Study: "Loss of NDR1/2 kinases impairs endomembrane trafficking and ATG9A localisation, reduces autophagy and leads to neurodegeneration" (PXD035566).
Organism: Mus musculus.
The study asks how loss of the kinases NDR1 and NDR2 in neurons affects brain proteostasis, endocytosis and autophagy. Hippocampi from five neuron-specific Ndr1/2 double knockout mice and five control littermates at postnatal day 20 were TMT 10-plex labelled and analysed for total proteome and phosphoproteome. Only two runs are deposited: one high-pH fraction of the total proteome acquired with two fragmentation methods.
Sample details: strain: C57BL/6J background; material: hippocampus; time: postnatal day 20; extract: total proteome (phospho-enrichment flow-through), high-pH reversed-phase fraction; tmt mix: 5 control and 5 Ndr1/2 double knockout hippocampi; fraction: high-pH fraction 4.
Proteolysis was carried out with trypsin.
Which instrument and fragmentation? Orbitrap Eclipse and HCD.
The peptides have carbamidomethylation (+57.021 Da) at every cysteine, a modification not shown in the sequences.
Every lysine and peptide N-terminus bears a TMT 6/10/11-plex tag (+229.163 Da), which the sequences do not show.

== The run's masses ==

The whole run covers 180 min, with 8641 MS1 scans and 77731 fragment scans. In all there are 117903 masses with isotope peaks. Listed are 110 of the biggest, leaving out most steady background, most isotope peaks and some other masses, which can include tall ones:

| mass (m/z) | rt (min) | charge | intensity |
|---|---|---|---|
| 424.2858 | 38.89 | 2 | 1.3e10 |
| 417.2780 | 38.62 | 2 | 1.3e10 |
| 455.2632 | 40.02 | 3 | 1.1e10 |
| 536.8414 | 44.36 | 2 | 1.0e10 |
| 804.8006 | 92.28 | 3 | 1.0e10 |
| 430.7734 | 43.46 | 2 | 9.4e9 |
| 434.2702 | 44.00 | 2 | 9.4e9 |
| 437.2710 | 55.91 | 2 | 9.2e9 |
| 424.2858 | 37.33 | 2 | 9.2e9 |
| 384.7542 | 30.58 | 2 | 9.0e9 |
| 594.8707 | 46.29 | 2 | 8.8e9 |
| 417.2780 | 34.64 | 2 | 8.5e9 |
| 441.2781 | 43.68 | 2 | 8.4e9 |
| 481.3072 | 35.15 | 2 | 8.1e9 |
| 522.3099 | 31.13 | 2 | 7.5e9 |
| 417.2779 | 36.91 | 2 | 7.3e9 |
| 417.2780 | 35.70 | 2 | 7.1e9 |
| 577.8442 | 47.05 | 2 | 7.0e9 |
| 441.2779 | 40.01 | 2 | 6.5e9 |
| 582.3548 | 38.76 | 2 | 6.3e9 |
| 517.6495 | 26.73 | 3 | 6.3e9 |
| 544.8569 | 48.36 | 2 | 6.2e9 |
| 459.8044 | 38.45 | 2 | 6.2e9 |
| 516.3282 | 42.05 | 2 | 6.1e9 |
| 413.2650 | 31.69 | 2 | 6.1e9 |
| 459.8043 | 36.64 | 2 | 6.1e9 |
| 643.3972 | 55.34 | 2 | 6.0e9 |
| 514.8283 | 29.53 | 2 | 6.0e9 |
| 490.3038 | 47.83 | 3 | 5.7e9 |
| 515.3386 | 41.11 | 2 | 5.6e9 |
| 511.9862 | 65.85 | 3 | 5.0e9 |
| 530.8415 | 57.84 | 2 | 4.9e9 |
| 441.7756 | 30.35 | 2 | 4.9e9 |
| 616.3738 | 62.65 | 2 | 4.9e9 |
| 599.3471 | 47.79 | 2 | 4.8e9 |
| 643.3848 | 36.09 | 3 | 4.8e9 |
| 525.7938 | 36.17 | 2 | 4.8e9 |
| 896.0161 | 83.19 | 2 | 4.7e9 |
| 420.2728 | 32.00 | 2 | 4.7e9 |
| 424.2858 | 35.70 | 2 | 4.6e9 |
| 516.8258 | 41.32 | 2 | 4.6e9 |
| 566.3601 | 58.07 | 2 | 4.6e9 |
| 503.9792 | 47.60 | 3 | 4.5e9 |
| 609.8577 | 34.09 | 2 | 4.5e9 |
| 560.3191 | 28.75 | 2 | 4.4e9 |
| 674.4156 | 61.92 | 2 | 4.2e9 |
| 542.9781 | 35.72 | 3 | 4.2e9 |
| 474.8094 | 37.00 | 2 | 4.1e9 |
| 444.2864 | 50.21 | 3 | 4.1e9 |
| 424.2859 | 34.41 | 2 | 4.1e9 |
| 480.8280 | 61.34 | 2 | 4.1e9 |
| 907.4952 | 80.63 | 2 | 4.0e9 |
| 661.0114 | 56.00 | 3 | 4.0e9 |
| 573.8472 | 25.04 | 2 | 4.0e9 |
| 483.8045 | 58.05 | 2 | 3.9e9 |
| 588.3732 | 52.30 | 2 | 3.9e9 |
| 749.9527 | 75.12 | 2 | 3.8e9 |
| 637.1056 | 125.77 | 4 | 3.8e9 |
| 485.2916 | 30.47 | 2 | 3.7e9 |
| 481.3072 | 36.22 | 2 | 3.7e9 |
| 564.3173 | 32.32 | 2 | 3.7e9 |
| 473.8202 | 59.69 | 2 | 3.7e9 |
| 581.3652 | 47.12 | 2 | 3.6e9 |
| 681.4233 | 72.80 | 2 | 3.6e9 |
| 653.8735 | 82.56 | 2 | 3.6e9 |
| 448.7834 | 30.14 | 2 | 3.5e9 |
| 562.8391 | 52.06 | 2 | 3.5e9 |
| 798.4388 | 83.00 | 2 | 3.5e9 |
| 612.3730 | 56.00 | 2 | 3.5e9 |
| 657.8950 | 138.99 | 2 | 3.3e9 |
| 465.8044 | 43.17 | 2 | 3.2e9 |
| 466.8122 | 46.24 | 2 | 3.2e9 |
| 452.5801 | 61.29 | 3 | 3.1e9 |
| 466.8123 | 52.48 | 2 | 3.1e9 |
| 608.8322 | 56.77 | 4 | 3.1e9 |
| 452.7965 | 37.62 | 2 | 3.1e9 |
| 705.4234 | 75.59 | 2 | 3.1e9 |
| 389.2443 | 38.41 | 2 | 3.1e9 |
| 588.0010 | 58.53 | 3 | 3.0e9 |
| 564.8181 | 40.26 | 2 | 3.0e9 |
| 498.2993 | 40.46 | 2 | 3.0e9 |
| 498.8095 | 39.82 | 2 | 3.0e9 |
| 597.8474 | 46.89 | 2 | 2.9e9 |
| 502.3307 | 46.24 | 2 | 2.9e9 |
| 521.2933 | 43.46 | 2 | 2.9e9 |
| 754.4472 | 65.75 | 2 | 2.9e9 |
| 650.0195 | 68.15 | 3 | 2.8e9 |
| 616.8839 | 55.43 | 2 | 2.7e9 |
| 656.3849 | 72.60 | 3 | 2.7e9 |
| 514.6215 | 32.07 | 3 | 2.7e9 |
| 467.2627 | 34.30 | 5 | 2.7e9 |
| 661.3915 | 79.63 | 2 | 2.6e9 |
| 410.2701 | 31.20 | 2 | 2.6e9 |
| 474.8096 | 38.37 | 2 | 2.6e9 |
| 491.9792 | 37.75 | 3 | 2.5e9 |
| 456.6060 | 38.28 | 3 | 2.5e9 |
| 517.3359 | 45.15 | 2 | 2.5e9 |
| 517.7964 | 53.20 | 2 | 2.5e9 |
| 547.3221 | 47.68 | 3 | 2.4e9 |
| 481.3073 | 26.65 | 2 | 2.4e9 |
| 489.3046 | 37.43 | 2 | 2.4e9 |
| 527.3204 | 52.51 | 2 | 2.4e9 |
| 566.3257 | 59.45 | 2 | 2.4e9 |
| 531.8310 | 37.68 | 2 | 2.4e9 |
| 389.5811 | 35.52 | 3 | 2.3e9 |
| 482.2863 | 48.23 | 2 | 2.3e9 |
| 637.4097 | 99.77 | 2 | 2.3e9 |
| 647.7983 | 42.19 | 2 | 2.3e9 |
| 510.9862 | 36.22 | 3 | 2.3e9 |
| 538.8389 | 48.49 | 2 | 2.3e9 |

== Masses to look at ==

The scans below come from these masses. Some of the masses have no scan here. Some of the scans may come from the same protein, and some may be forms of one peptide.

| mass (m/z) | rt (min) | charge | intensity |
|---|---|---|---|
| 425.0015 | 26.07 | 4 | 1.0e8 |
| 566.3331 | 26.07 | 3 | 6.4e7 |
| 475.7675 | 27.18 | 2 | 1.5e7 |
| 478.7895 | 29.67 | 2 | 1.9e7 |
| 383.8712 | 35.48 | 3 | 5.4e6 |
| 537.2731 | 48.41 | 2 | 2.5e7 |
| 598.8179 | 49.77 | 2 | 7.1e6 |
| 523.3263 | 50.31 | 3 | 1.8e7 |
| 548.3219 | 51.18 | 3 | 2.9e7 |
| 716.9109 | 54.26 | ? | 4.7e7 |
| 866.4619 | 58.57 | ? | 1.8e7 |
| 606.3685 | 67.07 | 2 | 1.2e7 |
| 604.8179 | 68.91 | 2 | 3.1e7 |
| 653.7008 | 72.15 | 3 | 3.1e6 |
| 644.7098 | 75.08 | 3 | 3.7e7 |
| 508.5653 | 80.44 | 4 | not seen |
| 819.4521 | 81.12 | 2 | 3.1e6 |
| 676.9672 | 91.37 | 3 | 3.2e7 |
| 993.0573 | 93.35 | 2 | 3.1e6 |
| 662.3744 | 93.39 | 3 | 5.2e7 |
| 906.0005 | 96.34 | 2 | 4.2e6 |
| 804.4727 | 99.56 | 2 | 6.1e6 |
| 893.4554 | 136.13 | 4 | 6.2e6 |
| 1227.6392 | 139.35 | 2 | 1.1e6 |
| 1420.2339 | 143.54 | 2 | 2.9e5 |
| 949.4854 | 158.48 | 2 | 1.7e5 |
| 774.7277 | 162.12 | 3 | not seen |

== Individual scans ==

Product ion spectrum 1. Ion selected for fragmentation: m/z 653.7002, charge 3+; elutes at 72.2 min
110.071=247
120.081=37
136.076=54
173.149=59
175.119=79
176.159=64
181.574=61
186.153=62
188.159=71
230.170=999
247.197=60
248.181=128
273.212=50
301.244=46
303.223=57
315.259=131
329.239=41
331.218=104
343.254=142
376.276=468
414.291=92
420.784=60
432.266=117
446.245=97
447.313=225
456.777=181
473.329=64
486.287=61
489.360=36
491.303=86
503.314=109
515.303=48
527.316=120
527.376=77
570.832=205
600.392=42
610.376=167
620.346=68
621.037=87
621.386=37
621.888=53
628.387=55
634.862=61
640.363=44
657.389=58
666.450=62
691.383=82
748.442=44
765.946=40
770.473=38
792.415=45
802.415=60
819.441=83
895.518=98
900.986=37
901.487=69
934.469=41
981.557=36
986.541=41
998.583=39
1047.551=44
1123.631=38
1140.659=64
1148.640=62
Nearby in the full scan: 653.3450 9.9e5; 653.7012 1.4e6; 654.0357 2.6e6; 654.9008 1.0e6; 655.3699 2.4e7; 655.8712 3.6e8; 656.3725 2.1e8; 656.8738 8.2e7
Candidates, best first:
1) IALRNDLDQAEDK: almost certain
Interpreted peaks: intact tag (230.170); a1 (315.259); b1 (343.254); y1 (376.276); b2 (414.291); b6 2+ (456.777); y2 (491.303); b3 (527.376); b8 2+ (570.832); y3 (620.346); b9 2+ (634.862); b4-NH3 (666.450); y4 (691.383); b12 2+ (792.415); y5-NH3 (802.415); y5 (819.441); b6-NH3 (895.518); y6 (934.469); y7 (1047.551); b8-NH3 (1123.631); b8 (1140.659)

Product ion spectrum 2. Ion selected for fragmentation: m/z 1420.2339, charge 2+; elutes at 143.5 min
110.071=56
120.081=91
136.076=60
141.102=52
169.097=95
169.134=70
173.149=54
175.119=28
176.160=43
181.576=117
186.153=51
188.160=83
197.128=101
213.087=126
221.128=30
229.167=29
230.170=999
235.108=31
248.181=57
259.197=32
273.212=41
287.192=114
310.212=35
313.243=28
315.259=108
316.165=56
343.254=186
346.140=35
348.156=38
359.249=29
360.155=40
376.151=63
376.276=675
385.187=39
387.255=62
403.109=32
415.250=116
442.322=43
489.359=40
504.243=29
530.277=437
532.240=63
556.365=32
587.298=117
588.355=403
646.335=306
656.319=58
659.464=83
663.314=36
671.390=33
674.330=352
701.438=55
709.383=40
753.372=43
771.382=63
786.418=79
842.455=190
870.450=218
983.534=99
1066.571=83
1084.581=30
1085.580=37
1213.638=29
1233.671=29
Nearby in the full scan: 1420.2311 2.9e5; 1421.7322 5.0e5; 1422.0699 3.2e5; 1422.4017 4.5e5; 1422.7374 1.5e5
Candidates, best first:
1) GQDGSPVITFPDYPAFSEIPDK isolated at M+1: almost certain
Interpreted peaks: immonium F (120.081); immonium Y (136.076); int PA-CO (141.102); int PA (169.097); int PV-CO (169.134); int PV (197.128); int PD (213.087); intact tag (230.170); int FS (235.108); a1 (259.197); b1 (287.192); int PVI (310.212); int PAF (316.165); y1-NH3 (359.249); int FPD (360.155); int PDY (376.151); y1 (376.276); a2 (387.255); b2 (415.250); b3 (530.277); int PAFSE (532.240); b4 (587.298); y3 (588.355); a5 (646.335); b5-H2O (656.319); b5 (674.330); y4 (701.438); b6-H2O (753.372); b6 (771.382); a7 (842.455); b7 (870.450); b8 (983.534); b9-H2O (1066.571); b9 (1084.581); b9 iso1 (1085.580); b10-H2O (1213.638)

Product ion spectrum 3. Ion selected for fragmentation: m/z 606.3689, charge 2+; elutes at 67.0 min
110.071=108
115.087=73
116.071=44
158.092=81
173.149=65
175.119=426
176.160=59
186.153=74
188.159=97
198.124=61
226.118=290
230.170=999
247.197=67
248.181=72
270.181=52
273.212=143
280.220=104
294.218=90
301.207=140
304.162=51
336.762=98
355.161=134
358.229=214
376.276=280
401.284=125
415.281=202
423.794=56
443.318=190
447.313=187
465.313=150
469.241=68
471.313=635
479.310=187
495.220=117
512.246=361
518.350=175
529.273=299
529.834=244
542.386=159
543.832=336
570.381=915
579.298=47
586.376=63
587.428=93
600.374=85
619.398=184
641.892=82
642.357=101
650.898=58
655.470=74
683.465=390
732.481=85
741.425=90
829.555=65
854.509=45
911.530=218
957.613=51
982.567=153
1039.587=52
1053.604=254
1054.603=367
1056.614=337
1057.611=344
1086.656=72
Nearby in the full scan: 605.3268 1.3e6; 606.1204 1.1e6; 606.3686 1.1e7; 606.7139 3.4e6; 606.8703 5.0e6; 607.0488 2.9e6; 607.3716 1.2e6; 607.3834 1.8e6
Candidates, best first:
1) AGLVIPQER: almost certain
Interpreted peaks: y1-NH3 (158.092); y1 (175.119); intact tag (230.170); int GLV (270.181); a1 (273.212); b1 (301.207); y2 (304.162); int PQE (355.161); b2 (358.229); a3 (443.318); b3 (471.313); y4-NH3 (512.246); y4 (529.273); a4 (542.386); b4 (570.381); y5 (642.357); a5 (655.470); b5 (683.465); y6 (741.425); y7 (854.509); y8 (911.530)
Likely also present: KIEQELTAAK (3+, m/z 606.71): y1 (376.276); y2 (447.313); y3 (518.350); y4 (619.398); y5 (732.481); b3 (829.555); b4 (957.613); b5 (1086.656)

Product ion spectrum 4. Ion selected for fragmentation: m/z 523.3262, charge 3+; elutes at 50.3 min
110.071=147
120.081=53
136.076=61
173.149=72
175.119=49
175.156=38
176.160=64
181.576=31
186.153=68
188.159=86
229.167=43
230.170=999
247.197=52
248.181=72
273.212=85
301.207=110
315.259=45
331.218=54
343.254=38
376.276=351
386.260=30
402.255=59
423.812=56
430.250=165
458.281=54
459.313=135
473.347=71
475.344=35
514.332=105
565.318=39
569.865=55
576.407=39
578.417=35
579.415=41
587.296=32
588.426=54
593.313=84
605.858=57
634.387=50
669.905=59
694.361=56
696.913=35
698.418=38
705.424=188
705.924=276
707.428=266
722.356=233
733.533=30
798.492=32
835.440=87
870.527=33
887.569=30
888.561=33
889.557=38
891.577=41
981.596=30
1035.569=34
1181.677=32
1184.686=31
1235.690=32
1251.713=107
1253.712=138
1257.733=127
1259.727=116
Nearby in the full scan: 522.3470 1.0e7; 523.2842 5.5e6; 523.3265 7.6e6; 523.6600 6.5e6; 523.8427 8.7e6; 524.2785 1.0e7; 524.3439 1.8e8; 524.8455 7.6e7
Candidates, best first:
1) AEYEIKK: almost certain
Interpreted peaks: immonium Y (136.076); intact tag (230.170); a1 (273.212); b1 (301.207); y1 (376.276); a2 (402.255); y3 2+ (423.812); b2 (430.250); a3 (565.318); y5 2+ (569.865); b3 (593.313); y6 2+ (634.387); a4 (694.361); b4 (722.356); y2 (733.533); b5 (835.440)

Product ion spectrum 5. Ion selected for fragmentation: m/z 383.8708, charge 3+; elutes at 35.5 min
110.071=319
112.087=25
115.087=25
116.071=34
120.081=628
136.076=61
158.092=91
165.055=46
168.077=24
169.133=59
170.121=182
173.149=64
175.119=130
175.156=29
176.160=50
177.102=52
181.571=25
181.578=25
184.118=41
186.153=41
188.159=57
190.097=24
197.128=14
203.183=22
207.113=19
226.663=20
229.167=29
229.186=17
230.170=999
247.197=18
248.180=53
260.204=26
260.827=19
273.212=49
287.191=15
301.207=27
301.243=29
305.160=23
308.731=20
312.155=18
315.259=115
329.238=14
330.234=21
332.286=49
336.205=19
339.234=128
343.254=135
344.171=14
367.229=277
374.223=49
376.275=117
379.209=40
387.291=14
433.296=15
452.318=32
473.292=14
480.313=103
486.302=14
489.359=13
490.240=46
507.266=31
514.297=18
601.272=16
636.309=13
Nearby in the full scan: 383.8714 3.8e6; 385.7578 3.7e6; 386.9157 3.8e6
Candidates, best first:
1) HFEQGFR: highly likely
Interpreted peaks: immonium H (110.071); immonium R-NH3 (112.087); immonium F (120.081); y1-NH3 (158.092); y1 (175.119); b1 2+ (184.118); intact tag (230.170); y2-NH3 (305.160); a1 (339.234); b1 (367.229); y3 (379.209); a2 (486.302); y4-NH3 (490.240); y4 (507.266); b2 (514.297); y5 (636.309)

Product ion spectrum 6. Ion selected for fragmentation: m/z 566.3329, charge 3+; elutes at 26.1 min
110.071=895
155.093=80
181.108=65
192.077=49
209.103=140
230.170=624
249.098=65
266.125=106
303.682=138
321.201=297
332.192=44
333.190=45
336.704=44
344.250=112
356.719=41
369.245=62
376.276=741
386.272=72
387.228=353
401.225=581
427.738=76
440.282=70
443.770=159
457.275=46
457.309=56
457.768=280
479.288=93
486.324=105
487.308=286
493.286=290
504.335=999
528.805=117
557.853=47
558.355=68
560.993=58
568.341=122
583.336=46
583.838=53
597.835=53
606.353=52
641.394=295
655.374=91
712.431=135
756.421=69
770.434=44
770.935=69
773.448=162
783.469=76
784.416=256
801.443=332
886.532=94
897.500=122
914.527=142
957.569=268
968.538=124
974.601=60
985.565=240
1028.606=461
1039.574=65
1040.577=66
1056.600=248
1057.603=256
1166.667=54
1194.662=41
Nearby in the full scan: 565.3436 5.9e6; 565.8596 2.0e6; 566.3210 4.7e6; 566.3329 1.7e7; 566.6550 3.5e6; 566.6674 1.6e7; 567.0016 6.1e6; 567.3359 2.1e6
Candidates, best first:
1) RAQSELAAHQK: almost certain
Interpreted peaks: immonium H (110.071); int AH-CO (181.108); int AH (209.103); intact tag (230.170); int HQ (266.125); y3 2+ (321.201); b4 2+ (336.704); y4 2+ (356.719); y1 (376.276); b1 (386.272); b5 2+ (401.225); b2-NH3 (440.282); b2 (457.309); b6 2+ (457.768); y2-H2O (486.324); y2-NH3 (487.308); b7 2+ (493.286); y2 (504.335); b8 2+ (528.805); b3-NH3 (568.341); y3 (641.394); b4-NH3 (655.374); y4 (712.431); a5 (773.448); y5 (783.469); b5-NH3 (784.416); b5 (801.443); a6 (886.532); b6-NH3 (897.500); b6 (914.527); a7 (957.569); b7-NH3 (968.538); b7 (985.565); a8 (1028.606); b8-NH3 (1039.574); b8-NH3 iso1 (1040.577); b8 (1056.600); b8 iso1 (1057.603)

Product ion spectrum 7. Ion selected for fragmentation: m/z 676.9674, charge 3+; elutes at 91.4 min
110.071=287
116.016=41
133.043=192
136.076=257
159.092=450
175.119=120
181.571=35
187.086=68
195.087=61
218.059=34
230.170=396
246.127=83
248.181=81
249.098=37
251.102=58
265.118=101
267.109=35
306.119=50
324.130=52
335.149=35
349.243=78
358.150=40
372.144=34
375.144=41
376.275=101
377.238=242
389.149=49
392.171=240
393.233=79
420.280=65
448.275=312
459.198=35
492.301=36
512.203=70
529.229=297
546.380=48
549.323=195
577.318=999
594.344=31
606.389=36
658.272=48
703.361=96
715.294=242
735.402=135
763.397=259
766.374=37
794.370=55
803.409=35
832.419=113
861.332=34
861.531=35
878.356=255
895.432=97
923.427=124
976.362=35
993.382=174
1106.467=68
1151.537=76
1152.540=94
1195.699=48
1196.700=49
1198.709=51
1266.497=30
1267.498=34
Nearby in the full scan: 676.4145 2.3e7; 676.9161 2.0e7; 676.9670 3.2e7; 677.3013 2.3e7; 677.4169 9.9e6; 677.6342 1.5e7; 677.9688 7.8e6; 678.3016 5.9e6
Candidates, best first:
1) FAEWCLDYGEHGCR: almost certain
Interpreted peaks: immonium H (110.071); immonium C(cam) (133.043); immonium Y (136.076); immonium W (159.092); y1 (175.119); int HG (195.087); int GC (218.059); intact tag (230.170); int EH-H2O (249.098); y4 2+ (265.118); int EH (267.109); int GEH-H2O (306.119); int GEH (324.130); y2 (335.149); a1 (349.243); y6 2+ (358.150); y3-NH3 (375.144); b1 (377.238); int CLD (389.149); y3 (392.171); a2 (420.280); b2 (448.275); y4-NH3 (512.203); y4 (529.229); a3 (549.323); b3 (577.318); y5 (658.272); y6 (715.294); a4 (735.402); b4 (763.397); y7-NH3 (861.332); y7 (878.356); a5 (895.432); b5 (923.427); y8-NH3 (976.362); y8 (993.382); y9 (1106.467); b7 (1151.537); b7 iso1 (1152.540); y10 (1266.497); y10 iso1 (1267.498)

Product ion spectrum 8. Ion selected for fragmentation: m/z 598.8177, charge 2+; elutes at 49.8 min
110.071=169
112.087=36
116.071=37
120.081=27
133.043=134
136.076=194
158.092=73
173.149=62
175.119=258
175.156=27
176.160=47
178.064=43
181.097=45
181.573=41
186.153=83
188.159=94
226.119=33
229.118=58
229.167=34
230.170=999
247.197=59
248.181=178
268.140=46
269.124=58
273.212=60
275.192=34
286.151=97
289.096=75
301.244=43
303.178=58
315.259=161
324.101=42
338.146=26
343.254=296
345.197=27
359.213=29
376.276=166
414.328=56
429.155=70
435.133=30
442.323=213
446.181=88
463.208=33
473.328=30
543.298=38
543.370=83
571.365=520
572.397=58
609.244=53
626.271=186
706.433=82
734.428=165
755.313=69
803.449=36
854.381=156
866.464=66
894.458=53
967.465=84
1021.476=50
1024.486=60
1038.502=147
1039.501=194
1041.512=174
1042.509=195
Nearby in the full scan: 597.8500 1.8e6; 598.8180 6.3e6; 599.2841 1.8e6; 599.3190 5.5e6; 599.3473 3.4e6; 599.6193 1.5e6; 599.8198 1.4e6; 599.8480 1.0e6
Candidates, best first:
1) LVEYCQR: almost certain
Interpreted peaks: immonium R-NH3 (112.087); immonium C(cam) (133.043); immonium Y (136.076); y1-NH3 (158.092); y1 (175.119); int VE (229.118); intact tag (230.170); y2-NH3 (286.151); int CQ (289.096); y2 (303.178); a1 (315.259); int YC (324.101); b1 (343.254); a2 (414.328); b2 (442.323); y3-NH3 (446.181); y3 (463.208); a3 (543.370); b3 (571.365); y4-NH3 (609.244); y4 (626.271); a4 (706.433); b4 (734.428); y5 (755.313); y6 (854.381); a5 (866.464); b5 (894.458)

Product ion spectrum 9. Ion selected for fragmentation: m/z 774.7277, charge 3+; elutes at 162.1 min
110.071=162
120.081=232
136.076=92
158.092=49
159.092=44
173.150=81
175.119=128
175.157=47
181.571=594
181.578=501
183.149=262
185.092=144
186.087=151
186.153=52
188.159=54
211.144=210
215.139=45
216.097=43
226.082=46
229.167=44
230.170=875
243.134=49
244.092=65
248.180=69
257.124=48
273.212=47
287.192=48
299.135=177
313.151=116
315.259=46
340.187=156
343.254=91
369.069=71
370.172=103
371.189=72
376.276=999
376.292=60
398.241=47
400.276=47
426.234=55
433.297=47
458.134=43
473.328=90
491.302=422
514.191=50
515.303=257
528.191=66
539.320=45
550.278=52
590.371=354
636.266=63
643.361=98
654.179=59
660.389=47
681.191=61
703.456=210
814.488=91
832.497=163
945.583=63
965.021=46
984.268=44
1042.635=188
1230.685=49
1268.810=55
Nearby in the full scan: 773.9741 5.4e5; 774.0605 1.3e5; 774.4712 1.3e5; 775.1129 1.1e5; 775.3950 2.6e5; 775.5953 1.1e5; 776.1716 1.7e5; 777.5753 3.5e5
Candidates, best first: not identified

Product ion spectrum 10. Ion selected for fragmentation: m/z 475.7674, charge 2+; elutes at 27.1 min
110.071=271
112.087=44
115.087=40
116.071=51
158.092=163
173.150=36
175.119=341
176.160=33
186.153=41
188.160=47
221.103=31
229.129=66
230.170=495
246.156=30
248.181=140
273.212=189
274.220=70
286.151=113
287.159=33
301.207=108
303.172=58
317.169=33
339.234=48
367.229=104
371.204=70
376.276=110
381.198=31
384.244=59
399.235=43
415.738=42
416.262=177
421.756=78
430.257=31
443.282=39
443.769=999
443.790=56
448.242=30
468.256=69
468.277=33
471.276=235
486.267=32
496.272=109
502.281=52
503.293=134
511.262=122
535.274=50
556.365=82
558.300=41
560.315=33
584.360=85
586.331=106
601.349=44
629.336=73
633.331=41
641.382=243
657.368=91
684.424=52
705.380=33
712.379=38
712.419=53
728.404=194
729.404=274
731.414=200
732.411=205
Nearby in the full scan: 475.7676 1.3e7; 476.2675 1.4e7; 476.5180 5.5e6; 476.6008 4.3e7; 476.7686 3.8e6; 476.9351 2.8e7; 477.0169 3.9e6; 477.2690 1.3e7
Candidates, best first:
1) AM[Oxidation]SIGAR: almost certain
Interpreted peaks: immonium R-NH3 (112.087); y1-NH3 (158.092); y1 (175.119); y2-NH3 (229.129); intact tag (230.170); y2 (246.156); a1 (273.212); y3-NH3 (286.151); b1 (301.207); b2-CH4SO (384.244); y4-NH3 (399.235); y4 (416.262); parent-CH4SO 2+ (443.769); b2 (448.242); b3-CH4SO (471.276); y5-NH3 (486.267); y5 (503.293); b3 (535.274); b4-CH4SO (584.360); y6-CH4SO (586.331); b5-CH4SO (641.382); b5 (705.380); b6-CH4SO (712.419)

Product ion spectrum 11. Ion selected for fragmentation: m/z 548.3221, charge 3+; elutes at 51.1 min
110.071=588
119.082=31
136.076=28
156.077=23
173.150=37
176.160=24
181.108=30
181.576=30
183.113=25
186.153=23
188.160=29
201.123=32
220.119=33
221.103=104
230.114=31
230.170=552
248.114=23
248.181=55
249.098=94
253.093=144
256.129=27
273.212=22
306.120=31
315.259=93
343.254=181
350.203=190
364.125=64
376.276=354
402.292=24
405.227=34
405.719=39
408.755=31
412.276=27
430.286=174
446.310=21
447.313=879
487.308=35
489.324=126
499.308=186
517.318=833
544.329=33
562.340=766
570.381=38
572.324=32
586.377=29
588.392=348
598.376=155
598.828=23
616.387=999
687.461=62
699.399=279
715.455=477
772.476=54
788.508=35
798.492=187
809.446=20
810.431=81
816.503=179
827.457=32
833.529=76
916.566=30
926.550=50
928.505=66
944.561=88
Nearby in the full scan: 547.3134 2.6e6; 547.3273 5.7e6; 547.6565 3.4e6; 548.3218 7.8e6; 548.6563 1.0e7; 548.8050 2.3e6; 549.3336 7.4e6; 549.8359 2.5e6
Candidates, best first:
1) LSSVVTQHDAK: almost certain
Interpreted peaks: immonium H (110.071); int VT-H2O (183.113); int VT (201.123); int TQ (230.114); intact tag (230.170); int HD (253.093); a1 (315.259); b1 (343.254); y4 2+ (350.203); y1 (376.276); a2 (402.292); y5-H2O 2+ (405.227); y5-NH3 2+ (405.719); b2-H2O (412.276); b2 (430.286); y2 (447.313); a3 (489.324); b3-H2O (499.308); b3 (517.318); y3-H2O (544.329); y3 (562.340); a4 (588.392); b4-H2O (598.376); b9 2+ (598.828); b4 (616.387); a5 (687.461); y4 (699.399); b5 (715.455); a6 (788.508); b6-H2O (798.492); y5-H2O (809.446); y5-NH3 (810.431); b6 (816.503); y5 (827.457); a7 (916.566); b7-H2O (926.550); y6 (928.505); b7 (944.561)

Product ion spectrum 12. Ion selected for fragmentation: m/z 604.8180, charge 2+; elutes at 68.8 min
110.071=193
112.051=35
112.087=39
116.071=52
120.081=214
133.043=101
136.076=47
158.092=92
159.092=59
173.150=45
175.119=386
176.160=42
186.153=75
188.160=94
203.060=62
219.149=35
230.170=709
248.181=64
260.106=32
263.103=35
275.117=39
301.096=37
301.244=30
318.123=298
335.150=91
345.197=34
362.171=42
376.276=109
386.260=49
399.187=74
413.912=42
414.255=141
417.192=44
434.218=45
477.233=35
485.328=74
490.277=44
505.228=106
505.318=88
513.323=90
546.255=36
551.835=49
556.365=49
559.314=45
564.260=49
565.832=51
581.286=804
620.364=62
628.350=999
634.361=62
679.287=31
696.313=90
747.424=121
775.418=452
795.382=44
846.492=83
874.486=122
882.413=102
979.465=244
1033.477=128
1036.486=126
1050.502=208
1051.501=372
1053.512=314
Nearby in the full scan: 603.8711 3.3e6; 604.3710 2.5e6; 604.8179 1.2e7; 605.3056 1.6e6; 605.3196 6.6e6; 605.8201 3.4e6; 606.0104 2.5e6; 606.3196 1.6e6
Candidates, best first:
1) PSVDFVCR: almost certain
Interpreted peaks: immonium R-NH3 (112.087); immonium F (120.081); immonium C(cam) (133.043); y1-NH3 (158.092); y1 (175.119); intact tag (230.170); int VC (260.106); int DF (263.103); y2-NH3 (318.123); y2 (335.150); int VDF (362.171); a2 (386.260); b2 (414.255); y3-NH3 (417.192); y3 (434.218); a3 (485.328); b3 (513.323); y4-NH3 (564.260); y4 (581.286); b4 (628.350); y5-NH3 (679.287); y5 (696.313); a5 (747.424); b5 (775.418); y6 (795.382); a6 (846.492); b6 (874.486); y7 (882.413)

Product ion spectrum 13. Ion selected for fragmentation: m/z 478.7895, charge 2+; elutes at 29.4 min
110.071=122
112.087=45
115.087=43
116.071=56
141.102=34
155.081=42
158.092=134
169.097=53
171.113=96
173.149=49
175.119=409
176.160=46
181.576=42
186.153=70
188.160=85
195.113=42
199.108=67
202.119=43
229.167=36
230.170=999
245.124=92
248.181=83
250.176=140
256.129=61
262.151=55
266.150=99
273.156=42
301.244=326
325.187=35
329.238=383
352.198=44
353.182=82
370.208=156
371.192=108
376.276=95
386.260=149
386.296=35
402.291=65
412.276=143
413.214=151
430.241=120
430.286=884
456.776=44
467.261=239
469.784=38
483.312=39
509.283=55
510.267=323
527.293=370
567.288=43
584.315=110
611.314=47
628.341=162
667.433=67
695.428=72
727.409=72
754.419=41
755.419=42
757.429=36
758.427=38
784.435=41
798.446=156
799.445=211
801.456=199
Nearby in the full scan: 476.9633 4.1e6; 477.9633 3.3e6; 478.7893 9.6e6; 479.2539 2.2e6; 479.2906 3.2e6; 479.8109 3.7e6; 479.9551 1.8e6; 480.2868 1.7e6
Candidates, best first:
1) VTPPASR: almost certain
Interpreted peaks: immonium R-NH3 (112.087); int PA-CO (141.102); y1-NH3 (158.092); int PA (169.097); int TP-CO (171.113); y1 (175.119); int PP (195.113); int TP (199.108); intact tag (230.170); y2-NH3 (245.124); int PAS (256.129); y2 (262.151); int PPA (266.150); a1 (301.244); b1 (329.238); int PPAS (353.182); a2 (402.291); b2-H2O (412.276); y4-NH3 (413.214); y4 (430.241); b2 (430.286); parent-H2O 2+ (469.784); y5-H2O (509.283); y5-NH3 (510.267); y5 (527.293); y6-NH3 (611.314); y6 (628.341); a5 (667.433); b5 (695.428)

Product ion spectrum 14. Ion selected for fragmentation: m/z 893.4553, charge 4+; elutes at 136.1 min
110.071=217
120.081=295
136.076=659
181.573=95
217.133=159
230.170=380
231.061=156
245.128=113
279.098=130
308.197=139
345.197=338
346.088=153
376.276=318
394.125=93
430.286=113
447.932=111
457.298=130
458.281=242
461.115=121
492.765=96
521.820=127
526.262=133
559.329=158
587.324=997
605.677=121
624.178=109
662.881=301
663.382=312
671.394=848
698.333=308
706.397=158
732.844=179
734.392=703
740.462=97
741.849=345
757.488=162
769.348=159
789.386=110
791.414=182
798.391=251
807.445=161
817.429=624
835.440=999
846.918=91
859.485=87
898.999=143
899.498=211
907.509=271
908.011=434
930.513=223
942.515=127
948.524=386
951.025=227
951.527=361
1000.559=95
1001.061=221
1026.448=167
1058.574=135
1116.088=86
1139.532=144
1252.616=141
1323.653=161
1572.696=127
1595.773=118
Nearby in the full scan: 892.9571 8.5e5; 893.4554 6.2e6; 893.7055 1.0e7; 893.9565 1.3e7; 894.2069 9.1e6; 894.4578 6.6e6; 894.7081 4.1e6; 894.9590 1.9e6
Candidates, best first:
1) DLEFTIYDDDDVSPFLDGLEERPQRK: almost certain
Interpreted peaks: immonium F (120.081); immonium Y (136.076); int PF-CO (217.133); intact tag (230.170); int DD (231.061); int PF (245.128); int YD (279.098); b1 (345.197); int DDD (346.088); y1 (376.276); int YDD (394.125); a2 (430.286); y9 3+ (447.932); y5 2+ (457.298); b2 (458.281); int DDDD (461.115); y6 2+ (521.820); a3 (559.329); b3 (587.324); y9-NH3 2+ (662.881); y9-NH3 2+ iso1 (663.382); y9 2+ (671.394); a4 (706.397); b4 (734.392); y4-NH3 (740.462); y4 (757.488); a5 (807.445); b5-H2O (817.429); b5 (835.440); y13-NH3 2+ (898.999); y13-NH3 2+ iso1 (899.498); y13 2+ (907.509); y13 2+ iso1 (908.011); b6-H2O (930.513); y14-NH3 2+ (942.515); b6 (948.524); y14 2+ (951.025); y14 2+ iso1 (951.527); y15 2+ (1000.559); y15 2+ iso1 (1001.061)
Likely also present: DGTRDYTEIDSIPPLPLHALLAADQDTSYR (4+, m/z 893.96): y4 (526.262); y6 (769.348); y9 (1026.448); y10 (1139.532); y11 (1252.616); y12 (1323.653); b12 (1595.773)

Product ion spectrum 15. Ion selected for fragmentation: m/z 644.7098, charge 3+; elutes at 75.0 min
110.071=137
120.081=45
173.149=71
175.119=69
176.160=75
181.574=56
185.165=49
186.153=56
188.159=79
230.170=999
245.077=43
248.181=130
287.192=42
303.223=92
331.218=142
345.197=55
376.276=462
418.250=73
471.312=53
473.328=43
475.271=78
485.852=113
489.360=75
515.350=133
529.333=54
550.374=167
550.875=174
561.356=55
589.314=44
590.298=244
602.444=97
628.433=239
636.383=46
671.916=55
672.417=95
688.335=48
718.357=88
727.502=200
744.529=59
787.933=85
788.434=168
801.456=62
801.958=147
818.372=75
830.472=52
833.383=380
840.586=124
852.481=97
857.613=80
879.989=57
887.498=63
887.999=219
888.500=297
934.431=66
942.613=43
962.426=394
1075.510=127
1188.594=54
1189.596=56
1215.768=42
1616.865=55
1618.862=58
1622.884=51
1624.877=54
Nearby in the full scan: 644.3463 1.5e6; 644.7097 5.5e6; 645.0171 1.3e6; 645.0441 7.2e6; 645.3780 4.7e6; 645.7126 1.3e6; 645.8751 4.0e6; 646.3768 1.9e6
Candidates, best first:
1) TSGNQDEILVIRK isolated at M+1: highly likely
Interpreted peaks: intact tag (230.170); a1 (303.223); b1 (331.218); y1 (376.276); b2 (418.250); b3 (475.271); y6 2+ (485.852); y2-NH3 (515.350); y7 2+ (550.374); y7 2+ iso1 (550.875); b4 (589.314); y3-NH3 (628.433); y9 2+ (671.916); y9 2+ iso1 (672.417); y4-NH3 (727.502); y4 (744.529); y5-NH3 (840.586); y5 (857.613)

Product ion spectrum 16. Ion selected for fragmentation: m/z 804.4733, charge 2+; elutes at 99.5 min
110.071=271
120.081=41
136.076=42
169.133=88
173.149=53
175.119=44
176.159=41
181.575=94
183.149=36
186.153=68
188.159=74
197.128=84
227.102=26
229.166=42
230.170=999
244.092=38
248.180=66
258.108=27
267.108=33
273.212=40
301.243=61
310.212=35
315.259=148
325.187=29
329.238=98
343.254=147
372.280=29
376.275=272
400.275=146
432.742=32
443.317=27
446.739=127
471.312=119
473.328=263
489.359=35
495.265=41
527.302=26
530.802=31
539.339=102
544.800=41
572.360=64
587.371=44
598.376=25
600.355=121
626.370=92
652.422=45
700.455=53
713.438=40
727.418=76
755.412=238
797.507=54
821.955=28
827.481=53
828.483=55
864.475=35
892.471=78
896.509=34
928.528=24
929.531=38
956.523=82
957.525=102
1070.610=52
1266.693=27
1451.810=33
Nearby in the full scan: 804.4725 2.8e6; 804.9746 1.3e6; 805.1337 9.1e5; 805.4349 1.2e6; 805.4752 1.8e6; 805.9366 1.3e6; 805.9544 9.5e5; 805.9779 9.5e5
Candidates, best first:
1) IQELNEIYK: almost certain
Interpreted peaks: immonium Y (136.076); intact tag (230.170); a1 (315.259); b1 (343.254); y1 (376.275); a2 (443.317); b2 (471.312); y2 (539.339); a3 (572.360); b3 (600.355); y3 (652.422); b4 (713.438); b5 (827.481); b5 iso1 (828.483); a6 (928.528); b6 (956.523)

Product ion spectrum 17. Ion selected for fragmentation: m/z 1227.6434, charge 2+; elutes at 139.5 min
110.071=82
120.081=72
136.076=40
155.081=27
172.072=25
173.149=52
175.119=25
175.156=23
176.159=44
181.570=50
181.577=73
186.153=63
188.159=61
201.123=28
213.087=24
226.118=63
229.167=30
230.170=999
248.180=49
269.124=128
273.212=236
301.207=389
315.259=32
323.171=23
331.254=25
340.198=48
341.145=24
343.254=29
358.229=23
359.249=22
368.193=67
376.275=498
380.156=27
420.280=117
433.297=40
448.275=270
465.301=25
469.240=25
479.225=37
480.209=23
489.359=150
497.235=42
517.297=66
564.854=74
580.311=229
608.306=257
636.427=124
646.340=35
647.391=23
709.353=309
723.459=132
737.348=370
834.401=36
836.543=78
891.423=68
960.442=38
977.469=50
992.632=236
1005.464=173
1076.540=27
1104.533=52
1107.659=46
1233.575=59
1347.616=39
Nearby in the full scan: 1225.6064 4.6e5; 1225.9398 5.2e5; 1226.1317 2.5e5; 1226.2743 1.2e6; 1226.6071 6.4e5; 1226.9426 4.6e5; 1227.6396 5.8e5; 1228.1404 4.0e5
Candidates, best first:
1) AFCEPGNVENN[Deamidated]GVLSFIK: almost certain
Interpreted peaks: immonium F (120.081); int PG (155.081); int GN (172.072); int LS (201.123); intact tag (230.170); int PGN (269.124); a1 (273.212); b1 (301.207); y1-NH3 (359.249); int PGNV (368.193); y1 (376.275); a2 (420.280); b2 (448.275); y2 (489.359); int PGNVE (497.235); a3 (580.311); b3 (608.306); y3 (636.427); a4 (709.353); y4 (723.459); b4 (737.348); b5 (834.401); y5 (836.543); b6 (891.423); a7 (977.469); y7 (992.632); b7 (1005.464); a8 (1076.540); b8 (1104.533); y8 (1107.659); b9 (1233.575); b10 (1347.616)

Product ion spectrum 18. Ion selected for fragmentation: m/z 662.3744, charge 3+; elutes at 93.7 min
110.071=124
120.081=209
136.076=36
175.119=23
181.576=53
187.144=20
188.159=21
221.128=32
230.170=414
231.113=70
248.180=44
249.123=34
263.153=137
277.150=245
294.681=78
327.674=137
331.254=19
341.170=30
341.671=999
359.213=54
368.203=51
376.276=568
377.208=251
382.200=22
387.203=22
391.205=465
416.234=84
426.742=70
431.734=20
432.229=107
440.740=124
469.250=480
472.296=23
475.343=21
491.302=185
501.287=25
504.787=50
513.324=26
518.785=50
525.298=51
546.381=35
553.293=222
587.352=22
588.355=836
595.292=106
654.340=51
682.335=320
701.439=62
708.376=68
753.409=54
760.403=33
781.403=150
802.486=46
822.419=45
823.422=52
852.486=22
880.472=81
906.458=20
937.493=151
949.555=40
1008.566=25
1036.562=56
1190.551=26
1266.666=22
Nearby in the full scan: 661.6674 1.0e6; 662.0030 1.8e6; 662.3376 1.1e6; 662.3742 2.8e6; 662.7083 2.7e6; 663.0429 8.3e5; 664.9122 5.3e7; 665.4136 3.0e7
Candidates, best first:
1) EGHEVVGVFTIPDK: almost certain
Interpreted peaks: immonium H (110.071); immonium F (120.081); int FT-CO (221.128); intact tag (230.170); int FT-H2O (231.113); int FT (249.123); b3 2+ (277.150); y3 2+ (294.681); b4 2+ (341.671); b1 (359.213); y1 (376.276); b5-H2O 2+ (382.200); b5 2+ (391.205); b2 (416.234); b6-H2O 2+ (431.734); b6 2+ (440.740); b7 2+ (469.250); y2 (491.302); b8 2+ (518.785); a3 (525.298); b3 (553.293); y3 (588.355); a4 (654.340); b4 (682.335); y4 (701.439); a5 (753.409); b5 (781.403); y5 (802.486); b6 (880.472); b7 (937.493); y6 (949.555); a8 (1008.566); b8 (1036.562); b10-H2O (1266.666)

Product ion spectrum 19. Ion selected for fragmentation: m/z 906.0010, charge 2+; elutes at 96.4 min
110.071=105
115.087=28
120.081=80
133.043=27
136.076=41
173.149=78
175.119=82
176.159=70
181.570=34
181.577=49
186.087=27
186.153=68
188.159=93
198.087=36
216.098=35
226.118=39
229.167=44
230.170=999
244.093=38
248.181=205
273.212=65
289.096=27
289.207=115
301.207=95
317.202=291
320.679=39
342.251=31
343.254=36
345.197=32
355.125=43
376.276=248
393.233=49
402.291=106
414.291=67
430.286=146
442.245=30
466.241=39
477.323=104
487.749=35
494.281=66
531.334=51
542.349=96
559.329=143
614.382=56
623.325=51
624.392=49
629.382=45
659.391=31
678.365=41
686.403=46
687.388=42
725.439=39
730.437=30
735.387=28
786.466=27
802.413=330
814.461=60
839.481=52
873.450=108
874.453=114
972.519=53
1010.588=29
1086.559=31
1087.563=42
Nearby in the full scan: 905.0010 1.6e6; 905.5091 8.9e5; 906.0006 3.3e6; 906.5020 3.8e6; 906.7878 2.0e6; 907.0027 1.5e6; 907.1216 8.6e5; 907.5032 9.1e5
Candidates, best first:
1) SIEQDAVNTFTK: almost certain
Interpreted peaks: immonium F (120.081); intact tag (230.170); a1 (289.207); b1 (317.202); y1 (376.276); a2 (402.291); b2 (430.286); y2 (477.323); a3 (531.334); b3 (559.329); y3 (624.392); a4 (659.391); b4 (687.388); y4 (725.439); b5 (802.413); y5 (839.481); b6 (873.450); b6 iso1 (874.453); b7 (972.519); b8 (1086.559); b8 iso1 (1087.563)

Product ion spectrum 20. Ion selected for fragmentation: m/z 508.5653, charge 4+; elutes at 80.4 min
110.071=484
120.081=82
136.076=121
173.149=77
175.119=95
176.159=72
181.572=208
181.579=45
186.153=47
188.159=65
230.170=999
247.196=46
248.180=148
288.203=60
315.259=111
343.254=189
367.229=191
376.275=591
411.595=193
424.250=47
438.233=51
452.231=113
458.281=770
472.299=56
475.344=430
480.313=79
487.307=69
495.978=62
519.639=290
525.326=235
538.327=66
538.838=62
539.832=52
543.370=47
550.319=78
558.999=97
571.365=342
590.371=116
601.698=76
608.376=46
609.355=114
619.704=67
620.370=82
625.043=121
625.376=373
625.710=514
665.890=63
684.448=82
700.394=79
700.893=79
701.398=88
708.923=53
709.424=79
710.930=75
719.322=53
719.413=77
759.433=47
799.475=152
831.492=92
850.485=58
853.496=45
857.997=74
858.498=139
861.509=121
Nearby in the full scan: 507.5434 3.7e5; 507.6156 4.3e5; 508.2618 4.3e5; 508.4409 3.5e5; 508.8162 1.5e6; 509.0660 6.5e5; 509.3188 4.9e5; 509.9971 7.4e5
Candidates, best first:
1) IDLLDRKEDVK: almost certain
Interpreted peaks: intact tag (230.170); a1 (315.259); b1 (343.254); y1 (376.275); y6 3+ (411.595); b2 (458.281); y2 (475.344); b9 3+ (519.639); y9 3+ (525.326); y5 2+ (538.838); a3 (543.370); b3 (571.365); y3 (590.371); y6-NH3 2+ (608.376); y7-NH3 2+ (665.890); b4 (684.448); y4-H2O (701.398); y4 (719.413); b5 (799.475)

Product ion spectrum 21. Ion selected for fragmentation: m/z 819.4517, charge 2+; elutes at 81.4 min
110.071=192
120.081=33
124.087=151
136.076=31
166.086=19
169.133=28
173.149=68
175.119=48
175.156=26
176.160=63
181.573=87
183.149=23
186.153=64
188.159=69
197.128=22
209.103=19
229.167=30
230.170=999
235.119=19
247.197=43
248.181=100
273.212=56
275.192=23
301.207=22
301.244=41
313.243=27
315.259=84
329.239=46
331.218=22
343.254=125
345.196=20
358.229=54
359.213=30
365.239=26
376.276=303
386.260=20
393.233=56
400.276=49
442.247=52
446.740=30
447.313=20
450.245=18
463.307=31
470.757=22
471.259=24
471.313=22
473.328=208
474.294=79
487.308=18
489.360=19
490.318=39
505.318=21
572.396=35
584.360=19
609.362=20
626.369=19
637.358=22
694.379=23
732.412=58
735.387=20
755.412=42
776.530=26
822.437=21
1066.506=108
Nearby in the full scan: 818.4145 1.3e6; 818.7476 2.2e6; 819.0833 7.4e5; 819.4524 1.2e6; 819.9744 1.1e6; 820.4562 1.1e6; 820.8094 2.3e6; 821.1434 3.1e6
Candidates, best first:
1) LMYGQEDVPK: almost certain
Interpreted peaks: immonium Y (136.076); intact tag (230.170); a1 (315.259); b1 (343.254); y1 (376.276); y2 (473.328); b2 (474.294); y3 (572.396); a3 (609.362); b3 (637.358); b4 (694.379); b5 (822.437); b7 (1066.506)

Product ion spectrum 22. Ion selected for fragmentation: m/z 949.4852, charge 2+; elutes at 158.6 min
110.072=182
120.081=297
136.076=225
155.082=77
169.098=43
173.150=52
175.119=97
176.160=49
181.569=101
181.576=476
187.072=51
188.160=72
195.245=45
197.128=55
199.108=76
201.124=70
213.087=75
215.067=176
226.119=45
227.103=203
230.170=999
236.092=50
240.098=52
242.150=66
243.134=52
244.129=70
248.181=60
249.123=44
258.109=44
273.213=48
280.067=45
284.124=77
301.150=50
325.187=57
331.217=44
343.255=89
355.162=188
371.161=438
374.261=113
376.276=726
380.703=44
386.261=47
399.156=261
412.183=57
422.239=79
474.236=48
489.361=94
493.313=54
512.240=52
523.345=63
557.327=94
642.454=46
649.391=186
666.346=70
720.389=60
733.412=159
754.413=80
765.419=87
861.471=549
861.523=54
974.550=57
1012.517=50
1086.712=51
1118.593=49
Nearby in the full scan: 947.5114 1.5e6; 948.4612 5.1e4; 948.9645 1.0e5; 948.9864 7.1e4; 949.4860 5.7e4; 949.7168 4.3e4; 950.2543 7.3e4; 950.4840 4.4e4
Candidates, best first: no reliable match

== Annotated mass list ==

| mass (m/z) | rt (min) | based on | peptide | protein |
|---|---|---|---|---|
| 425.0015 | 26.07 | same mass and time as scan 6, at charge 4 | RAQSELAAHQK | Psma1 |
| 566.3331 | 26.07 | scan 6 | RAQSELAAHQK | Psma1 |
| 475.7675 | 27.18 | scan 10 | AM[Oxidation]SIGAR | Psma1 |
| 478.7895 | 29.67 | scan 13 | VTPPASR | Chchd2 |
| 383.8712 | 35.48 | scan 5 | HFEQGFR | Mcf2l |
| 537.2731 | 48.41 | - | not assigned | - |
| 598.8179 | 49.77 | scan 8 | LVEYCQR | Aldh1l1 |
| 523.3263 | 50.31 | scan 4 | AEYEIKK | Rabgap1l (or a close relative) |
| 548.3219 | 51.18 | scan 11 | LSSVVTQHDAK | Yars1 |
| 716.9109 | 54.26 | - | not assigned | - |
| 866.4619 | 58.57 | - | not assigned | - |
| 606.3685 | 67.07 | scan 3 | AGLVIPQER | Mrpl45 |
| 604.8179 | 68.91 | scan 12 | PSVDFVCR | Lancl1 |
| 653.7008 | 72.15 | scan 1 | IALRNDLDQAEDK | Rabgap1l (or a close relative) |
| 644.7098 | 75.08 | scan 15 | TSGNQDEILVIRK isolated at M+1 | Dnm1 |
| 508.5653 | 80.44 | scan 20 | IDLLDRKEDVK | Yars1 |
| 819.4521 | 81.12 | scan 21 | LMYGQEDVPK | Mrpl45 |
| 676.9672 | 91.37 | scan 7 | FAEWCLDYGEHGCR | Lancl1 |
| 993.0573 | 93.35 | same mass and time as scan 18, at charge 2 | EGHEVVGVFTIPDK | Aldh1l1 |
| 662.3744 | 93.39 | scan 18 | EGHEVVGVFTIPDK | Aldh1l1 |
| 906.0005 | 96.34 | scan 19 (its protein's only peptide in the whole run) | SIEQDAVNTFTK | Akap10 (rests on one peptide) |
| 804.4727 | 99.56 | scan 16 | IQELNEIYK | Mcf2l |
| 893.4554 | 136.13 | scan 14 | DLEFTIYDDDDVSPFLDGLEERPQRK | Psma1 |
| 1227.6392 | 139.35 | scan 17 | AFCEPGNVENN[Deamidated]GVLSFIK | Yars1 |
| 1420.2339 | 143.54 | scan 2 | GQDGSPVITFPDYPAFSEIPDK isolated at M+1 | Mcf2l |
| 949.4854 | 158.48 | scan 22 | not assigned | - |
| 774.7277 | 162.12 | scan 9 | not assigned | - |

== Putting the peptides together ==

- Scans 1 and 4: 2 peptides of Isoform 3 of Rab GTPase-activating protein 1-like (Rabgap1l, A6H6A9-3). These scans cover residues 159-171 and 214-220 of its 370 residues. Each could also come from a close relative.
- Scans 2, 5 and 16: 3 peptides of Guanine nucleotide exchange factor DBS (Mcf2l, Q64096). These scans cover residues 88-109, 355-361 and 511-519 of its 1149 residues.
- Scans 3 and 21: 2 peptides of Large ribosomal subunit protein mL45 (Mrpl45, Q9D0Q7). These scans cover residues 63-71 and 231-240 of its 306 residues.
- Scans 6, 10 and 14: 3 peptides of Proteasome subunit alpha type-1 (Psma1, Q9R1P4). These scans cover residues 51-61, 158-164 and 218-243 of its 263 residues.
- Scans 7 and 12: 2 peptides of Glutathione S-transferase LANCL1 (Lancl1, O89112). These scans cover residues 246-253 and 351-364 of its 399 residues.
- Scans 8 and 18: 2 peptides of Cytosolic 10-formyltetrahydrofolate dehydrogenase (Aldh1l1, Q8R0Y6). These scans cover residues 22-35 and 758-764 of its 902 residues.
- Scans 11, 17 and 20: 3 peptides of Tyrosine--tRNA ligase, cytoplasmic (Yars1, Q91WQ3). These scans cover residues 136-146, 232-242 and 248-265 of its 528 residues.